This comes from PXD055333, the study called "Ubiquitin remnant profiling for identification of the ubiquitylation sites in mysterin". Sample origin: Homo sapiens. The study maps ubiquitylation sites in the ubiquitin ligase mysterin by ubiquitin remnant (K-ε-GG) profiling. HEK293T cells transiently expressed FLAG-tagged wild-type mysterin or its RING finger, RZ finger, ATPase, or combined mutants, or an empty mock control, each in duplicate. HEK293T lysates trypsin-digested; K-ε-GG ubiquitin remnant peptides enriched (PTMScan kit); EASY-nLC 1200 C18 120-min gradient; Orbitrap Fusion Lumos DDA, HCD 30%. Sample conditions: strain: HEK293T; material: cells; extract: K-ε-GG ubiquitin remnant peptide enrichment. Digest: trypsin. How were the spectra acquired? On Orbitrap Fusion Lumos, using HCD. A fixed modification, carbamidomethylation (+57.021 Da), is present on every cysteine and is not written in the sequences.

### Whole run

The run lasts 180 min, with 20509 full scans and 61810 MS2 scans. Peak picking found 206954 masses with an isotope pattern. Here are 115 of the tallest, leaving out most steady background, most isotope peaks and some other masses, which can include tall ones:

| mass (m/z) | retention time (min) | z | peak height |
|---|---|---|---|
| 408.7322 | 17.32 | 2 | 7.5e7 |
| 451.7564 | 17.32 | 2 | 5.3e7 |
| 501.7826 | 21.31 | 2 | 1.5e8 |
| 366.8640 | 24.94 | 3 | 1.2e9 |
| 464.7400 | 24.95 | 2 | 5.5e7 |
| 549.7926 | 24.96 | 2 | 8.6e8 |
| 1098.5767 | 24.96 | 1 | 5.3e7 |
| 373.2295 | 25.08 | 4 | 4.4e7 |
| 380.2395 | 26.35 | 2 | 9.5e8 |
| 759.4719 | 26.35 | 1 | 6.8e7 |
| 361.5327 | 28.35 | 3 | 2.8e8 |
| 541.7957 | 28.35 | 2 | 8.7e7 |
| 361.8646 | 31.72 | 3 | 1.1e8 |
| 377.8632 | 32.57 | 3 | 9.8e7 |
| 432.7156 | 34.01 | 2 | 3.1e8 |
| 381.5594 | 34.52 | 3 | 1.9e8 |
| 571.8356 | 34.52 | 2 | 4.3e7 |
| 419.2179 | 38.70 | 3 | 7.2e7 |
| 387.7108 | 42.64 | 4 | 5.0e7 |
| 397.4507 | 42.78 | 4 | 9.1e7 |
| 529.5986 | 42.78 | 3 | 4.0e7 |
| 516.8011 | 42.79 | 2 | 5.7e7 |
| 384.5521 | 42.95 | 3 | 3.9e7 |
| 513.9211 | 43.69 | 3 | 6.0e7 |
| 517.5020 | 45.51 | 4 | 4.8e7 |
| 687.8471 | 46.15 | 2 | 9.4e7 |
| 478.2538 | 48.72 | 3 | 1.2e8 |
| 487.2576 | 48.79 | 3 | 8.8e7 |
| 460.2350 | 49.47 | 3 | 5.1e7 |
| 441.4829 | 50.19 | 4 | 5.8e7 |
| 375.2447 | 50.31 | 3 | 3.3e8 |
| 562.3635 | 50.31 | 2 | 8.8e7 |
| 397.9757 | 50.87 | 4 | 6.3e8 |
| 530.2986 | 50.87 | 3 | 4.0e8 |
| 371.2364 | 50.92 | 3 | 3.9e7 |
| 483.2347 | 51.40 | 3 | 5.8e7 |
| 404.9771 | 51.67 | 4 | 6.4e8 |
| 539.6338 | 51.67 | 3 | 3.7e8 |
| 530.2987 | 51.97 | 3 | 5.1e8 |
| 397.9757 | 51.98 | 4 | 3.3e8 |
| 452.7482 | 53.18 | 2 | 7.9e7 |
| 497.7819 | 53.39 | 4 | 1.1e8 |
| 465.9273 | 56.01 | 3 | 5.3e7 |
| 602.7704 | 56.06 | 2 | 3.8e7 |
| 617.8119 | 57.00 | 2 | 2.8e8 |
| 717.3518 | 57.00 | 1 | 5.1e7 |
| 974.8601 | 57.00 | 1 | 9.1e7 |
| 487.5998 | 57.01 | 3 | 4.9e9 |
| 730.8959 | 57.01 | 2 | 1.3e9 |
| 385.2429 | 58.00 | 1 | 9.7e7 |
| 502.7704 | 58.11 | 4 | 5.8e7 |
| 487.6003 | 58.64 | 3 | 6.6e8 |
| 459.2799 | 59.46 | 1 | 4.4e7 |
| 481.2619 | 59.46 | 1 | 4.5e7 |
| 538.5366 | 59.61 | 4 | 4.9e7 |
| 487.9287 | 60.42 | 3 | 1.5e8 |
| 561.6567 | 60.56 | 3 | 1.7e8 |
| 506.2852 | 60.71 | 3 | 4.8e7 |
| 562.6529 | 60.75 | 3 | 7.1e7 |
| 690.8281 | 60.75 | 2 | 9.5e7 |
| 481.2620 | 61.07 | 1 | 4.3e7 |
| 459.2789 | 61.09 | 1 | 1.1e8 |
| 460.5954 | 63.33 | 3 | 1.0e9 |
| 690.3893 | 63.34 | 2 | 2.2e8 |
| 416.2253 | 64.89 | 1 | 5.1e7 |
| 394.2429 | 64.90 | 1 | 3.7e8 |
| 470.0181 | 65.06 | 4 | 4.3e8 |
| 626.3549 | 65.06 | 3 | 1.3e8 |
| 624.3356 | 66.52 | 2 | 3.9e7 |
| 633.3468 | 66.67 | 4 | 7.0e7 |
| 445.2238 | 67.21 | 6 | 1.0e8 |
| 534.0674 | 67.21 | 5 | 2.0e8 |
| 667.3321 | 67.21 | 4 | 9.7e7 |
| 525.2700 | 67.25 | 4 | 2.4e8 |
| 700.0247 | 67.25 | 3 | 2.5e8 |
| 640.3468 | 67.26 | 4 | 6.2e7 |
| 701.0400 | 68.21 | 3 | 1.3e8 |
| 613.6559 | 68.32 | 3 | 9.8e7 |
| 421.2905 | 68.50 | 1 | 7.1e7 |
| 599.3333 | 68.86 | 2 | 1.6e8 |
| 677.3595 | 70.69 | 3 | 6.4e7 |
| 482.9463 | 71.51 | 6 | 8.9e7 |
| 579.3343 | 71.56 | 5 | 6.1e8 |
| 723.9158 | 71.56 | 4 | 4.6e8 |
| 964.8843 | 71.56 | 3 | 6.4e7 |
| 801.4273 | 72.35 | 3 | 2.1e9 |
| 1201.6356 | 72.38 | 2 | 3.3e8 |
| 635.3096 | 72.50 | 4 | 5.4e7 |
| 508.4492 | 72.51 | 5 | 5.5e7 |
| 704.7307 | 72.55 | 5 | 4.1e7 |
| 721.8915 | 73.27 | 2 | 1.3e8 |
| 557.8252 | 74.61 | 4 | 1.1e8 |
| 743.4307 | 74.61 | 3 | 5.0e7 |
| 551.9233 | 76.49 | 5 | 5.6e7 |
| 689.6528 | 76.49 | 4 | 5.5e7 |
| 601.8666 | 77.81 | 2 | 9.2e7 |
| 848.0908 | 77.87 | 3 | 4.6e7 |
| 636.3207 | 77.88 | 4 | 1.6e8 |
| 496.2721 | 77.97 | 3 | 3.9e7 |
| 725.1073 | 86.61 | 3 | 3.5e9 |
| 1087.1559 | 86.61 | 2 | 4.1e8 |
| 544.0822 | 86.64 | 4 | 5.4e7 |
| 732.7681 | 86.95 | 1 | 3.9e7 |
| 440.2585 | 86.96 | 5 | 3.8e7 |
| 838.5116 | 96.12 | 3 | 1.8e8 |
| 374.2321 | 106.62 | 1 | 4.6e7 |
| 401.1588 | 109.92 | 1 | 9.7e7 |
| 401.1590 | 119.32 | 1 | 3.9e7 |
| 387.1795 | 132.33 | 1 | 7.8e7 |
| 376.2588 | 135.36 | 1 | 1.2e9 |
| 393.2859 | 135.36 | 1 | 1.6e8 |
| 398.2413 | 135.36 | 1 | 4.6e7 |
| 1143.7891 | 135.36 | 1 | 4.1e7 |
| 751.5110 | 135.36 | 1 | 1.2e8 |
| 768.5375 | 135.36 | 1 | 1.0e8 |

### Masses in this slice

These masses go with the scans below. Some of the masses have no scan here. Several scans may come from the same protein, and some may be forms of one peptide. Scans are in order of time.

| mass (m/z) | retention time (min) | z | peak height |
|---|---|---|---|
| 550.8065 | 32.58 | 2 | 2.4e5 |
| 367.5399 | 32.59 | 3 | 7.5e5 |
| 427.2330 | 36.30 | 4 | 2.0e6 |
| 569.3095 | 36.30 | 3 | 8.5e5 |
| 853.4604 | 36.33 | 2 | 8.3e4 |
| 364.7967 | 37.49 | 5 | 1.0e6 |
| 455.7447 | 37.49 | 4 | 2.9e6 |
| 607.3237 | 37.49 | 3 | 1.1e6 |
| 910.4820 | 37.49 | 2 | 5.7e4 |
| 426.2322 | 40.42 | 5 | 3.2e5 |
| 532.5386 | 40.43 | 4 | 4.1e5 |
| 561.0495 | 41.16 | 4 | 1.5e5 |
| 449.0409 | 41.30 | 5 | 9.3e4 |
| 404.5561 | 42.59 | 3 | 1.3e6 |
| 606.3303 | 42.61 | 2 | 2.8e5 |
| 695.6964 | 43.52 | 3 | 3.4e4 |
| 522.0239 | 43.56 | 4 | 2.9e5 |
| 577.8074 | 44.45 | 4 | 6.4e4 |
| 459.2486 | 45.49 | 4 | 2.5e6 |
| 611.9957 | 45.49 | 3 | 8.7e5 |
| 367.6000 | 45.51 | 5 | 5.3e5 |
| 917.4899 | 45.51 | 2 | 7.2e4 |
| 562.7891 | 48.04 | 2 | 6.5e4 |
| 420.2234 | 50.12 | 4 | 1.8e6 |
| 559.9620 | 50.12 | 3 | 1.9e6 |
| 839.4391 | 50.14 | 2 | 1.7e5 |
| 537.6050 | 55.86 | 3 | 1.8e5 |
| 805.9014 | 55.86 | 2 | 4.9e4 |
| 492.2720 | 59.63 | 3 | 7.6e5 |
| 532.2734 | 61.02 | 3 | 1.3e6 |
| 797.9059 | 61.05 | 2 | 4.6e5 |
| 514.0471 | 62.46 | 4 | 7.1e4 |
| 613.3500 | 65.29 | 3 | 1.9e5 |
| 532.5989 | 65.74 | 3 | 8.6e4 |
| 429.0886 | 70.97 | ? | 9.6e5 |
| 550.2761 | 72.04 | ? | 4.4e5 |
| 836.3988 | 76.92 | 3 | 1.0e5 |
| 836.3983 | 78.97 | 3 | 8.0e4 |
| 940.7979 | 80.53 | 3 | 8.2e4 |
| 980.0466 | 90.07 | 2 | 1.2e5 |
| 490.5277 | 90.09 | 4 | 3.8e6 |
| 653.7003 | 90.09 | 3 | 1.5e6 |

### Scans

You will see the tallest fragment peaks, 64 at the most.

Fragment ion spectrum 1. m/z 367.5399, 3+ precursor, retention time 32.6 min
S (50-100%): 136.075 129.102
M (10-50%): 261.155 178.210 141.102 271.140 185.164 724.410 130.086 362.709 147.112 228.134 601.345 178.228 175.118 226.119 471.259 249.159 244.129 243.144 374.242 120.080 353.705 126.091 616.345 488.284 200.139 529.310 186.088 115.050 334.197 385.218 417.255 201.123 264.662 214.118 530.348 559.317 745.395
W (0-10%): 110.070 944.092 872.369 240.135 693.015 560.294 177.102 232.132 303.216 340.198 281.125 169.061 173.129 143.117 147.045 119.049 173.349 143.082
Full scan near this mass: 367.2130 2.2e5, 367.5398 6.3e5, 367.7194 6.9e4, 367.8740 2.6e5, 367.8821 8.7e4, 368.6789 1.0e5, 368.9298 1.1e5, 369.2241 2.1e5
Fragment annotation: 147.11 y1 | 261.16 y2 | 374.24 y3 | 488.28 y4 | 559.32 y5 | 616.35 y6 | 745.40 y7 | 243.14 b3(2+) | 129.10 y1-H2O | 130.09 y1-NH3 | 244.13 y2-NH3 | 471.26 y4-NH3
Call: LK[+114.0429]EGANINK 99%
Source protein: Kinesin-like protein KIF1A (KIF1A, Q12756) (or a close relative)

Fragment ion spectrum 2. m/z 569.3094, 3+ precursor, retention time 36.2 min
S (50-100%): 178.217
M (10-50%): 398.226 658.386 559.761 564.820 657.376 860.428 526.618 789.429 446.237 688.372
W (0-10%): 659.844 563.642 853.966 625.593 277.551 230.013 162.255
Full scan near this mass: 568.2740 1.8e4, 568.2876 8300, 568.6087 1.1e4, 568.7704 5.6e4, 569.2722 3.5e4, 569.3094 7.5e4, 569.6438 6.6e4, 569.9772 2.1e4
Fragment annotation: 658.39 y6 | 398.23 y7(2+) | 564.82 y10(2+) | 657.38 y12(2+) | 789.43 y14(2+) | 659.84 b13(2+) | 563.64 precursor-NH3(3+) | 446.24 int. YGKP
Call: GATYGKPVHHGVNQLK 90%
Source protein: Large ribosomal subunit protein eL15 (RPL15, P61313)

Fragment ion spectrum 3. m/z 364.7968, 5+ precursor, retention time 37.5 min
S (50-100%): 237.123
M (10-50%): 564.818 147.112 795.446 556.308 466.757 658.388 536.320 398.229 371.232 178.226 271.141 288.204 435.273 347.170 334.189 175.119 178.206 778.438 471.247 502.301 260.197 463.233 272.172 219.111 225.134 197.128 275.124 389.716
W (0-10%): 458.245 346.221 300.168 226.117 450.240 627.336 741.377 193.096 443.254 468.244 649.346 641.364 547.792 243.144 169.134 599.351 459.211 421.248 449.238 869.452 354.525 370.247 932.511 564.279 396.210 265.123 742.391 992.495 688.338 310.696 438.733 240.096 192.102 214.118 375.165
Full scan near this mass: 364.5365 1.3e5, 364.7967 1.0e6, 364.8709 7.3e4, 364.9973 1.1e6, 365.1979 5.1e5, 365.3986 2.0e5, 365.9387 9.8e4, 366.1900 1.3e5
Relative to scan 2, the neutral mass is about 114.04 Da heavier. Shared peaks include that scan's y6, y7(2+) and y10(2+).
Fragment annotation: 147.11 y1 | 260.20 y2 | 502.30 y4 | 658.39 y6 | 795.45 y7 | 398.23 y7(2+) | 932.51 y8 | 466.76 y8(2+) | 564.82 y10(2+) | 370.25 y3-H2O | 371.23 y3-NH3 | 641.36 y6-NH3 | 389.72 y7-NH3(2+) | 458.25 y8-NH3(2+) | 556.31 y10-NH3(2+) | 375.17 b4-H2O | 271.14 int. GVN | 334.19 int. PVH | 463.23 int. YGK[+114.0429] | 471.25 int. PVHH | 564.28 int. TYGK[+114.0429] | 627.34 int. PVHHGV
Call: GATYGK[+114.0429]PVHHGVNQLK 90%
Source protein: Large ribosomal subunit protein eL15 (RPL15, P61313)

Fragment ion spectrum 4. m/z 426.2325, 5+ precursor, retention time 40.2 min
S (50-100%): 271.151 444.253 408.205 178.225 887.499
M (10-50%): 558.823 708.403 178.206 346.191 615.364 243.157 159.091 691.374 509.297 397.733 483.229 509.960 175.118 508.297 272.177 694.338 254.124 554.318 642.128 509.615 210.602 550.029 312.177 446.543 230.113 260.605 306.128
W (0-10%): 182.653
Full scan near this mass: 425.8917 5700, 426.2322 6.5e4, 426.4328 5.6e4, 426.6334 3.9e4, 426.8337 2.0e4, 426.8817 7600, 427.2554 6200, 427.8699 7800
Fragment annotation: 175.12 y1 | 312.18 y2 | 554.32 y3 | 691.37 y4 | 346.19 y4(2+) | 887.50 y6 | 444.25 y6(2+) | 508.30 y7(2+) | 558.82 y8(2+) | 615.36 y9(2+) | 708.40 y10(2+) | 271.15 b2 | 483.23 b4 | 254.12 b2-NH3 | 243.16 a2 | 230.11 int. TQ | 159.09 W immonium
Call: RNPDTQWITKPVHK[+114.0429]HR 99%
Source protein: Large ribosomal subunit protein eL15 (RPL15, P61313)

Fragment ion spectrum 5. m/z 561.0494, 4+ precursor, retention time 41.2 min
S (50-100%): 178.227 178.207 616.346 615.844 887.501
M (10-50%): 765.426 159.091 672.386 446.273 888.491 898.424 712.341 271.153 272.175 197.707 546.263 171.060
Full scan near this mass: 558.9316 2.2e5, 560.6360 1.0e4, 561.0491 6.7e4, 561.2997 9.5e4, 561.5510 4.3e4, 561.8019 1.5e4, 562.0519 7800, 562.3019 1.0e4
Fragment annotation: 887.50 y6 | 615.84 y8(2+) | 672.39 y9(2+) | 765.43 y10(2+) | 271.15 b2 | 712.34 b6 | 898.42 b7 | 159.09 W immonium | 616.35 y8(2+) iso1
Call: RNPDTQWITK[+114.0429]PVHK[+114.0429]HR 40%
Source protein: Large ribosomal subunit protein eL15 (RPL15, P61313), if the peptide is right

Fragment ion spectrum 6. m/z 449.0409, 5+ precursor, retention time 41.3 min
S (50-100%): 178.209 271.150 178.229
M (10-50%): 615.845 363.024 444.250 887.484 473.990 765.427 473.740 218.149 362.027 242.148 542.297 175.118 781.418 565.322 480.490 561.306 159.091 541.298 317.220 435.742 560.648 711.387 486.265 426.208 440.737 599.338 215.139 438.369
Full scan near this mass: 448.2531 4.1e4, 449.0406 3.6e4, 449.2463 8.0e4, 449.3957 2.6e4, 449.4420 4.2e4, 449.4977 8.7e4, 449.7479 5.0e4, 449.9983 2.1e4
Fragment annotation: 175.12 y1 | 887.48 y6 | 444.25 y6(2+) | 565.32 y7(2+) | 615.85 y8(2+) | 765.43 y10(2+) | 271.15 b2 | 435.74 y6-NH3(2+) | 159.09 W immonium
Call: RNPDTQWITK[+114.0429]PVHK[+114.0429]HR 40%
Source protein: Large ribosomal subunit protein eL15 (RPL15, P61313), if the peptide is right

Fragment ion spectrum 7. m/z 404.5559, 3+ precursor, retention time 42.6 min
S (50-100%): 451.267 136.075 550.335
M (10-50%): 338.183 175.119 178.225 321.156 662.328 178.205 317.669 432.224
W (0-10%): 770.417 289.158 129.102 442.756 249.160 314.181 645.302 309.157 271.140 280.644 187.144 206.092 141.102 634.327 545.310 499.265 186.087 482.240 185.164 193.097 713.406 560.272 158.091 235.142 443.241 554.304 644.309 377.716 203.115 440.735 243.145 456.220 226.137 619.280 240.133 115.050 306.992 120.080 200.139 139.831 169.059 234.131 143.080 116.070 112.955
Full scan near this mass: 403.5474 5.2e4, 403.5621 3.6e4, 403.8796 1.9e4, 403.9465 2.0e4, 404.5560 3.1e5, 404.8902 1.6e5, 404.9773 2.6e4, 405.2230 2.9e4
Fragment annotation: 175.12 y1 | 338.18 y2 | 451.27 y3 | 226.14 y3(2+) | 550.34 y4 | 713.41 y5 | 770.42 y6 | 314.18 b2 | 499.27 b4 | 662.33 b5 | 158.09 y1-NH3 | 321.16 y2-NH3 | 482.24 b4-NH3 | 644.31 b5-H2O | 645.30 b5-NH3 | 634.33 a5 | 186.09 int. QG | 136.08 Y immonium
Call: AK[+114.0429]QGYVIYR 99%
Source protein: Large ribosomal subunit protein eL15 (RPL15, P61313)

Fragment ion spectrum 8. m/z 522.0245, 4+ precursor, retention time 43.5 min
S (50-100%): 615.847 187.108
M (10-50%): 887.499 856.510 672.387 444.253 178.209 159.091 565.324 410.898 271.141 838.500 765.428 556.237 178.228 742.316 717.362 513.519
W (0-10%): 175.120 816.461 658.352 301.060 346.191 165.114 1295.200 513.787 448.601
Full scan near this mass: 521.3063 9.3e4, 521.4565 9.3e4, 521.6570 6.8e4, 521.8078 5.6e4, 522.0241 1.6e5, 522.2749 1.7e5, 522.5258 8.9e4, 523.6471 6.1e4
Against scan 4, this peptide measures about 42.06 Da lighter. Shared peaks include scan 4's y1, y4(2+), y6 and y6(2+).
Fragment annotation: 175.12 y1 | 346.19 y4(2+) | 887.50 y6 | 444.25 y6(2+) | 565.32 y7(2+) | 615.85 y8(2+) | 410.90 y8(3+) | 672.39 y9(2+) | 765.43 y10(2+) | 556.24 b5 | 742.32 b6 | 159.09 W immonium
Call: NPDTQWITK[+114.0429]PVHK[+114.0429]HR 90%
Source protein: Large ribosomal subunit protein eL15 (RPL15, P61313)

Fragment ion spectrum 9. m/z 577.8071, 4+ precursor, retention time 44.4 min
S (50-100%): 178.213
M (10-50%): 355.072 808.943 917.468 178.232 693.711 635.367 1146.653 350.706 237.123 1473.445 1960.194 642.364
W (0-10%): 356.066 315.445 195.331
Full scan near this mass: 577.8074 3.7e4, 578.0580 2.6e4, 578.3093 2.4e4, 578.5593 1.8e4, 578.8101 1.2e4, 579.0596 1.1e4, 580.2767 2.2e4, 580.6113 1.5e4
Fragment annotation: 635.37 y4 | 1146.65 y9 | 642.36 y10(2+) | 808.94 y13(2+) | 693.71 y16(3+)
Call: GATYGK[+114.0429]PVHHGVNQLK[+114.0429]FAR 35%
Source protein: Large ribosomal subunit protein eL15 (RPL15, P61313), if the peptide is right

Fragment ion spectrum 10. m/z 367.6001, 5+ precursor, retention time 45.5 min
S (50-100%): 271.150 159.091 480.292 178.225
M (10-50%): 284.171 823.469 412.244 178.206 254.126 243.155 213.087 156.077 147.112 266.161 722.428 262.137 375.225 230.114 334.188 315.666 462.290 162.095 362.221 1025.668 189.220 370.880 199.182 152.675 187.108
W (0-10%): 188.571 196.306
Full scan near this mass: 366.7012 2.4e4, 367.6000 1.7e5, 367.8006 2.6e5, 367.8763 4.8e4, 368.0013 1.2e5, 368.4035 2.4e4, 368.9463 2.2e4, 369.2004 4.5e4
Fragment annotation: 147.11 y1 | 284.17 y2 | 480.29 y4 | 722.43 y5 | 823.47 y6 | 412.24 y6(2+) | 271.15 b2 | 266.16 y2-H2O | 254.13 b2-NH3 | 243.16 a2 | 213.09 int. PD | 230.11 int. TQ | 334.19 int. PVH | 159.09 W immonium
Call: RNPDTQWITK[+114.0429]PVHK 90%
Source protein: Large ribosomal subunit protein eL15 (RPL15, P61313)

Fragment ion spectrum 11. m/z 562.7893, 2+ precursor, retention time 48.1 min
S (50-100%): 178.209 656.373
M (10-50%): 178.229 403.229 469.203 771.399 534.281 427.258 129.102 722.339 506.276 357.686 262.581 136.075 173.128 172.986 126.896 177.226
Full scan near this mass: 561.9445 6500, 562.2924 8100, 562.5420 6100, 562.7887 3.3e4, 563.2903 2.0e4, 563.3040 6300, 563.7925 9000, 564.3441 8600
Fragment annotation: -
Call: unidentified

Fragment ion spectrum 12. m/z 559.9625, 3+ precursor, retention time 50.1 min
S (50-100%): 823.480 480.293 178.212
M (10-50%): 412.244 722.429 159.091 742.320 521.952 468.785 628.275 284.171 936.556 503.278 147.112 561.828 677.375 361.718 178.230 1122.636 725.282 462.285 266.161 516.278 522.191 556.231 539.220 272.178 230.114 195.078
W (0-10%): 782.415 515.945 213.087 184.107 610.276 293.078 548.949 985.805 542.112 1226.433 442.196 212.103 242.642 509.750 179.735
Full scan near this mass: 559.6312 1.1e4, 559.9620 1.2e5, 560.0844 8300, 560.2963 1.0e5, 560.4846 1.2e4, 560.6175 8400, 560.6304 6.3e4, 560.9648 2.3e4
Against scan 10, this peptide measures about 156.10 Da lighter. Recurring here: that scan's y1, y2, y4, y5, y6 and y6(2+).
Fragment annotation: 147.11 y1 | 284.17 y2 | 480.29 y4 | 722.43 y5 | 361.72 y5(2+) | 823.48 y6 | 412.24 y6(2+) | 936.56 y7 | 468.79 y7(2+) | 1122.64 y8 | 561.83 y8(2+) | 782.42 y12(2+) | 212.10 b2 | 556.23 b5 | 742.32 b6 | 266.16 y2-H2O | 462.29 y4-H2O | 195.08 b2-NH3 | 725.28 b6-NH3 | 184.11 a2 | 213.09 int. PD | 230.11 int. TQ | 442.20 int. PDTQ | 628.28 int. PDTQW | 159.09 W immonium
Call: NPDTQWITK[+114.0429]PVHK 99%
Source protein: Large ribosomal subunit protein eL15 (RPL15, P61313)

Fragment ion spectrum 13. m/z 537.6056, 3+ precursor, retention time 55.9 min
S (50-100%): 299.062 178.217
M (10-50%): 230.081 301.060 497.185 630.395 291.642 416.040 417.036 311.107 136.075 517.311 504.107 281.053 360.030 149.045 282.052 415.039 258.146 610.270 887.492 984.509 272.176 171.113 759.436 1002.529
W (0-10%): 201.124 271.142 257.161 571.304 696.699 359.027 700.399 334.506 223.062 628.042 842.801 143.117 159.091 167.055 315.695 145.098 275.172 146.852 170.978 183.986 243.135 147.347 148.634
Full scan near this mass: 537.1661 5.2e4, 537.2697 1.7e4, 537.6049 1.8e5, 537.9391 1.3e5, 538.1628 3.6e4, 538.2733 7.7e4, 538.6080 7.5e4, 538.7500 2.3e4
Fragment annotation: 275.17 y2 | 517.31 y3 | 630.40 y4 | 759.44 y5 | 887.49 y6 | 311.11 b2 | 497.19 b3 | 610.27 b4 | 257.16 y2-H2O | 258.15 y2-NH3 | 984.51 y7-NH3 | 136.08 Y immonium | 159.09 W immonium
Call: YM[+15.9949]WINQELK[+114.0429]QK 99%
Source protein: Kinesin-like protein KIF7 (KIF7, Q2M1P5)

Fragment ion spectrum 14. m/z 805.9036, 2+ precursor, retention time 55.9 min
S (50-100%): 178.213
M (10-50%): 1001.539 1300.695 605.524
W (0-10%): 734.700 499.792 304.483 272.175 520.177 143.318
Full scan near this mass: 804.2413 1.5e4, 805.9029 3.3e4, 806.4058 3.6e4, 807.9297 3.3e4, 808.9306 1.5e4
Fragment annotation: 1001.54 y7 | 1300.70 y9
Call: YM[+15.9949]WINQELK[+114.0429]QK 50% / YM[+15.9949]WINQELKQK[+114.0429] 10%
Source protein: Kinesin-like protein KIF7 (KIF7, Q2M1P5), if the peptide is right

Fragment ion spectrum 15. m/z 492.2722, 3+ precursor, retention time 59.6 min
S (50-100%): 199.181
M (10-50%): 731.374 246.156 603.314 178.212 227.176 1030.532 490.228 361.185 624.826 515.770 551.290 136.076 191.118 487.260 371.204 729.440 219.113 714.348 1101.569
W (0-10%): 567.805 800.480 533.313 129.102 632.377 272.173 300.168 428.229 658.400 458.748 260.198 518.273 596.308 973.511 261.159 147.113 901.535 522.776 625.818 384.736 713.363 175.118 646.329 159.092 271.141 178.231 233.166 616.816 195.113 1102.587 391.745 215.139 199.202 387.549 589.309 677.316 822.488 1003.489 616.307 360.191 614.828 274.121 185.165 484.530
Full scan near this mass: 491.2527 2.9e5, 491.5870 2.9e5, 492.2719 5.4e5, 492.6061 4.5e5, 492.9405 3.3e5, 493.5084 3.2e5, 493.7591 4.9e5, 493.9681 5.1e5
Fragment annotation: -
Call: no reliable match

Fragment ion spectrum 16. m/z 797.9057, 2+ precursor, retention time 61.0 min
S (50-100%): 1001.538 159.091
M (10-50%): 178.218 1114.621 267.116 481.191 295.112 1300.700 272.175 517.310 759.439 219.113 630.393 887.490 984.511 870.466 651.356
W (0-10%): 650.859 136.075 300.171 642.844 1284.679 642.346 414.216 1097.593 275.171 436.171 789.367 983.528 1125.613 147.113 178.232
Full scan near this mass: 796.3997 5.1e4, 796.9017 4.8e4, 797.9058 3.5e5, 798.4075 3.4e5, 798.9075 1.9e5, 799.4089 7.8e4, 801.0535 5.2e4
Against scan 13, this peptide measures about 16.00 Da lighter. Shared peaks include that scan's y2, y3, y4, y5 and y6. Moved by the same mass: that scan's b2 to 295.11, b3 to 481.19.
Fragment annotation: 147.11 y1 | 275.17 y2 | 517.31 y3 | 630.39 y4 | 759.44 y5 | 887.49 y6 | 1001.54 y7 | 1114.62 y8 | 1300.70 y9 | 650.86 y9(2+) | 295.11 b2 | 481.19 b3 | 870.47 y6-NH3 | 983.53 y7-H2O | 984.51 y7-NH3 | 1097.59 y8-NH3 | 642.35 y9-NH3(2+) | 267.12 a2 | 272.18 int. WI-CO | 300.17 int. WI | 414.22 int. WIN | 136.08 Y immonium | 159.09 W immonium | 642.84 y9-NH3(2+) iso1 | 651.36 y9(2+) iso1
Call: YMWINQELK[+114.0429]QK 99%
Source protein: Kinesin-like protein KIF7 (KIF7, Q2M1P5)

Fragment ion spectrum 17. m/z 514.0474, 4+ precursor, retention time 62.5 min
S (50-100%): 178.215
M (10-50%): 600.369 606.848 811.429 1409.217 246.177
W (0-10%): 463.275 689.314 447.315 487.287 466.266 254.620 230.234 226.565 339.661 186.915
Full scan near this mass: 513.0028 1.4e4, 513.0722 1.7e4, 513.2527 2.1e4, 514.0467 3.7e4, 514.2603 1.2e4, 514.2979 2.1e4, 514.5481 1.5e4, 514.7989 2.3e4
Fragment annotation: 246.18 y2 | 811.43 y7 | 487.29 b5 | 600.37 b6
Call: SKVTAIK[+114.0429]SLSIEIGHEVK 60%
Source protein: BET1 homolog (BET1, O15155), if the peptide is right

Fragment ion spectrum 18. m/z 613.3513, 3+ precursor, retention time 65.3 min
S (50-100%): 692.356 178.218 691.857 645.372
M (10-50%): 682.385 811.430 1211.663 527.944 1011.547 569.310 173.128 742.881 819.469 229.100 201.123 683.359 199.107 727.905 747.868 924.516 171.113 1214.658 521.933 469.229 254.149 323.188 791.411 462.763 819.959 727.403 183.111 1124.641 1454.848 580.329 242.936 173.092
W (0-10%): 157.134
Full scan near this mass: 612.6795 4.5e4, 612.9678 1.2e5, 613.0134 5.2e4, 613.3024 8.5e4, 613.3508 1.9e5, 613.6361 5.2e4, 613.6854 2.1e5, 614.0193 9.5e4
Fragment annotation: 569.31 y5 | 682.39 y6 | 811.43 y7 | 924.52 y8 | 462.76 y8(2+) | 1011.55 y9 | 1124.64 y10 | 1211.66 y11 | 727.40 y12(2+) | 819.47 y14(2+) | 580.33 y15(3+) | 201.12 b2 | 183.11 b2-H2O | 254.15 b3-H2O | 173.13 a2 | 727.91 y12(2+) iso1
Call: VTAIK[+114.0429]SLSIEIGHEVK 99%
Source protein: BET1 homolog (BET1, O15155)

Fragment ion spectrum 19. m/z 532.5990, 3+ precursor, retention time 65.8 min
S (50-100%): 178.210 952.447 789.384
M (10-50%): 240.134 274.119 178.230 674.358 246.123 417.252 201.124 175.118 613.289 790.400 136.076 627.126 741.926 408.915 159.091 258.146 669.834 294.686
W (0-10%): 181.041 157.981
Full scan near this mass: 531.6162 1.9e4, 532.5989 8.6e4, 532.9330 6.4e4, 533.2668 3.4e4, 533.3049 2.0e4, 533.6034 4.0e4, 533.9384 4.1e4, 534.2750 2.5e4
Fragment annotation: 175.12 y1 | 417.25 y2 | 674.36 y4 | 789.38 y5 | 952.45 y6 | 613.29 y8(2+) | 669.83 y9(2+) | 258.15 b3 | 240.13 b3-H2O | 201.12 int. SL | 246.12 int. SW-CO | 274.12 int. SW | 136.08 Y immonium | 159.09 W immonium
Call: GSLLSWYDQEK[+114.0429]R 99%
Source protein: Adenine DNA glycosylase (MUTYH, Q9UIF7)

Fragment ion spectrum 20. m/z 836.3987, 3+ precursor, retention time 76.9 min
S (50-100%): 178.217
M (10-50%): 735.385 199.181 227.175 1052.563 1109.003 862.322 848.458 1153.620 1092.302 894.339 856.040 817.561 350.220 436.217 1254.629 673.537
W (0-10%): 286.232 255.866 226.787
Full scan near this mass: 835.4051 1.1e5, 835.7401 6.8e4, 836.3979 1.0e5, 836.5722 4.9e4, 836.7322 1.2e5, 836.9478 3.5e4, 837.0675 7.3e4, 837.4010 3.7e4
Fragment annotation: 436.22 y4 | 735.39 y6 | 848.46 y7 | 1052.56 y9 | 1153.62 y10 | 1254.63 y11 | 227.18 b2 | 199.18 a2
Call: LLAEM[+15.9949]DSQFDSTTGFLGK[+114.0429]TMGK 90%
Source protein: BET1 homolog (BET1, O15155)

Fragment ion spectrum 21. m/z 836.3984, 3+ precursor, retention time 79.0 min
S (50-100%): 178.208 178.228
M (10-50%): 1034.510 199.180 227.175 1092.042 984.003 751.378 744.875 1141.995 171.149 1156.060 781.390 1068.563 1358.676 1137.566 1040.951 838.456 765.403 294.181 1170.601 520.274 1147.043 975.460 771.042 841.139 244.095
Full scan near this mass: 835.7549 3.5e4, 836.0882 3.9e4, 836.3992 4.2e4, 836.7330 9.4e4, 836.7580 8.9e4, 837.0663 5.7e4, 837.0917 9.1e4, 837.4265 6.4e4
Fragment annotation: 751.38 y6 | 1068.56 y9 | 975.46 y17(2+) | 1040.95 y18(2+) | 227.18 b2 | 199.18 a2
Call: LLAEMDSQFDSTTGFLGK[+114.0429]TM[+15.9949]GK 45% / LLAEMDSQFDSTTGFLGKTM[+15.9949]GK[+114.0429] 15%
Source protein: BET1 homolog (BET1, O15155), if the peptide is right

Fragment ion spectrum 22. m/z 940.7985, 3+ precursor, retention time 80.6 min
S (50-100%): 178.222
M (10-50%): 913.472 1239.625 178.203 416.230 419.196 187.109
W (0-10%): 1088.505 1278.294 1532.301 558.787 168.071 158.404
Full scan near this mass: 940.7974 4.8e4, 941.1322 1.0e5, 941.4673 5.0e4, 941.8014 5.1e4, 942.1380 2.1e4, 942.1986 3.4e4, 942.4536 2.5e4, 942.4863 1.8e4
Fragment annotation: 416.23 y4 | 913.47 y9 | 1239.63 y12 | 419.20 b4 | 187.11 a2
Call: DVFGLDFGTTSAK[+114.0429]QPTQPASELPSGR 60%
Source protein: Leucine-zipper-like transcriptional regulator 1 (LZTR1, Q8N653), if the peptide is right

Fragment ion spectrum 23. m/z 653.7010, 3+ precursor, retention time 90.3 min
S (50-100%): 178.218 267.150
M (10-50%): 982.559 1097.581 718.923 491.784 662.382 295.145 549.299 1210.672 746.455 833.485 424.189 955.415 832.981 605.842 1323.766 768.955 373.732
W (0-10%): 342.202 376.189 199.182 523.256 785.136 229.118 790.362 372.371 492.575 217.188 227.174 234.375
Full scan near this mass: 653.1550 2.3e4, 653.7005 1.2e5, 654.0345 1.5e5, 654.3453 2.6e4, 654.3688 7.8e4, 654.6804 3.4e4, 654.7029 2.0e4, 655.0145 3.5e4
Fragment annotation: 982.56 y7 | 491.78 y7(2+) | 1097.58 y8 | 549.30 y8(2+) | 1210.67 y9 | 605.84 y9(2+) | 1323.77 y10 | 662.38 y10(2+) | 718.92 y11(2+) | 832.98 y13(2+) | 295.15 b2 | 424.19 b3 | 523.26 b4 | 267.15 a2 | 199.18 int. IL-CO | 227.17 int. IL | 229.12 int. EV | 342.20 int. EVI | 376.19 int. FEV | 833.49 y13(2+) iso1
Call: FFEVILIDPFHK[+114.0429]AIR 99%
Source protein: Large ribosomal subunit protein eL15 (RPL15, P61313)

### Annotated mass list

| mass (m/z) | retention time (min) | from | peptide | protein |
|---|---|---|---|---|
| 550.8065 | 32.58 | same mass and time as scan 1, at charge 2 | LK[+114.0429]EGANINK | KIF1A (or a close relative) |
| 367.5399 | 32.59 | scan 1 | LK[+114.0429]EGANINK | KIF1A (or a close relative) |
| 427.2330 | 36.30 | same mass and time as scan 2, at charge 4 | GATYGKPVHHGVNQLK | RPL15 |
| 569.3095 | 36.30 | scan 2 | GATYGKPVHHGVNQLK | RPL15 |
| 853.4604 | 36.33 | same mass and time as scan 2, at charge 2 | GATYGKPVHHGVNQLK | RPL15 |
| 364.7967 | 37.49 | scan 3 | GATYGK[+114.0429]PVHHGVNQLK | RPL15 |
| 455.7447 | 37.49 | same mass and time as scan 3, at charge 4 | GATYGK[+114.0429]PVHHGVNQLK | RPL15 |
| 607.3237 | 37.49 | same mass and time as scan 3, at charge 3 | GATYGK[+114.0429]PVHHGVNQLK | RPL15 |
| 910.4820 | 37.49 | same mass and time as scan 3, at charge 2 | GATYGK[+114.0429]PVHHGVNQLK | RPL15 |
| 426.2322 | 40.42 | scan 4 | RNPDTQWITKPVHK[+114.0429]HR | RPL15 |
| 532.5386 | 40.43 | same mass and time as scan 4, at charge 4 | RNPDTQWITKPVHK[+114.0429]HR | RPL15 |
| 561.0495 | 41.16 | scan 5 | RNPDTQWITK[+114.0429]PVHK[+114.0429]HR (only a guess) | RPL15, if the peptide is right |
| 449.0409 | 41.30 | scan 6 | RNPDTQWITK[+114.0429]PVHK[+114.0429]HR (only a guess) | RPL15, if the peptide is right |
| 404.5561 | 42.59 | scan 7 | AK[+114.0429]QGYVIYR | RPL15 |
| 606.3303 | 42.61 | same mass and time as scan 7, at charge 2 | AK[+114.0429]QGYVIYR | RPL15 |
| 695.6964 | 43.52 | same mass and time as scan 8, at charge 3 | NPDTQWITK[+114.0429]PVHK[+114.0429]HR | RPL15 |
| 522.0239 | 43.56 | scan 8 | NPDTQWITK[+114.0429]PVHK[+114.0429]HR | RPL15 |
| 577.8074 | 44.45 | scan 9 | GATYGK[+114.0429]PVHHGVNQLK[+114.0429]FAR (only a guess) | RPL15, if the peptide is right |
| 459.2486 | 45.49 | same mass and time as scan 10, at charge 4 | RNPDTQWITK[+114.0429]PVHK | RPL15 |
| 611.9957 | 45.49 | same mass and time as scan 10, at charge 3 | RNPDTQWITK[+114.0429]PVHK | RPL15 |
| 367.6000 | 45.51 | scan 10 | RNPDTQWITK[+114.0429]PVHK | RPL15 |
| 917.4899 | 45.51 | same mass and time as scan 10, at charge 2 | RNPDTQWITK[+114.0429]PVHK | RPL15 |
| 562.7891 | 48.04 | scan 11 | unknown | - |
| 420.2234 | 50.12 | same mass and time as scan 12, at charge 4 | NPDTQWITK[+114.0429]PVHK | RPL15 |
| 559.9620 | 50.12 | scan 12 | NPDTQWITK[+114.0429]PVHK | RPL15 |
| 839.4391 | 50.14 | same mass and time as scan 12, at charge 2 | NPDTQWITK[+114.0429]PVHK | RPL15 |
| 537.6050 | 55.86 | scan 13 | YM[+15.9949]WINQELK[+114.0429]QK | KIF7 |
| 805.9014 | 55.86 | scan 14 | YM[+15.9949]WINQELK[+114.0429]QK (uncertain) | KIF7, if the peptide is right |
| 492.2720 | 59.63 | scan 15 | unknown | - |
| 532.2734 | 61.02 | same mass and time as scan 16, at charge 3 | YMWINQELK[+114.0429]QK | KIF7 |
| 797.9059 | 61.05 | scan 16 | YMWINQELK[+114.0429]QK | KIF7 |
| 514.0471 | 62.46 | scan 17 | SKVTAIK[+114.0429]SLSIEIGHEVK (uncertain) | BET1, if the peptide is right |
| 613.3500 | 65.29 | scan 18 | VTAIK[+114.0429]SLSIEIGHEVK | BET1 |
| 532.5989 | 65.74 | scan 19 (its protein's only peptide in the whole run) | GSLLSWYDQEK[+114.0429]R | MUTYH (rests on one peptide) |
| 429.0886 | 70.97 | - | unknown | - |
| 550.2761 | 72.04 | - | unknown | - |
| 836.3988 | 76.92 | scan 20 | LLAEM[+15.9949]DSQFDSTTGFLGK[+114.0429]TMGK | BET1 |
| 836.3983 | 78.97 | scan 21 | LLAEMDSQFDSTTGFLGK[+114.0429]TM[+15.9949]GK (only a guess) | BET1, if the peptide is right |
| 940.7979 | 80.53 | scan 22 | DVFGLDFGTTSAK[+114.0429]QPTQPASELPSGR (uncertain) | LZTR1, if the peptide is right |
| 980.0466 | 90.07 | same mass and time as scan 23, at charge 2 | FFEVILIDPFHK[+114.0429]AIR | RPL15 |
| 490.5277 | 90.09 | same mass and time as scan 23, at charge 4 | FFEVILIDPFHK[+114.0429]AIR | RPL15 |
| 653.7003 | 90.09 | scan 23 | FFEVILIDPFHK[+114.0429]AIR | RPL15 |

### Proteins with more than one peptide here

- Scans 2, 3, 4, 7, 8, 10, 12 and 23: 7 peptides of Large ribosomal subunit protein eL15 (RPL15, P61313). These scans cover residues 55-63, 78-93 and 129-159 of its 204 residues. Scans 5, 6 and 9 may belong here too.
- Scans 18 and 20: 2 peptides of BET1 homolog (BET1, O15155). These scans cover residues 43-58 and 63-84 of its 118 residues. Scans 17 and 21 may belong here too.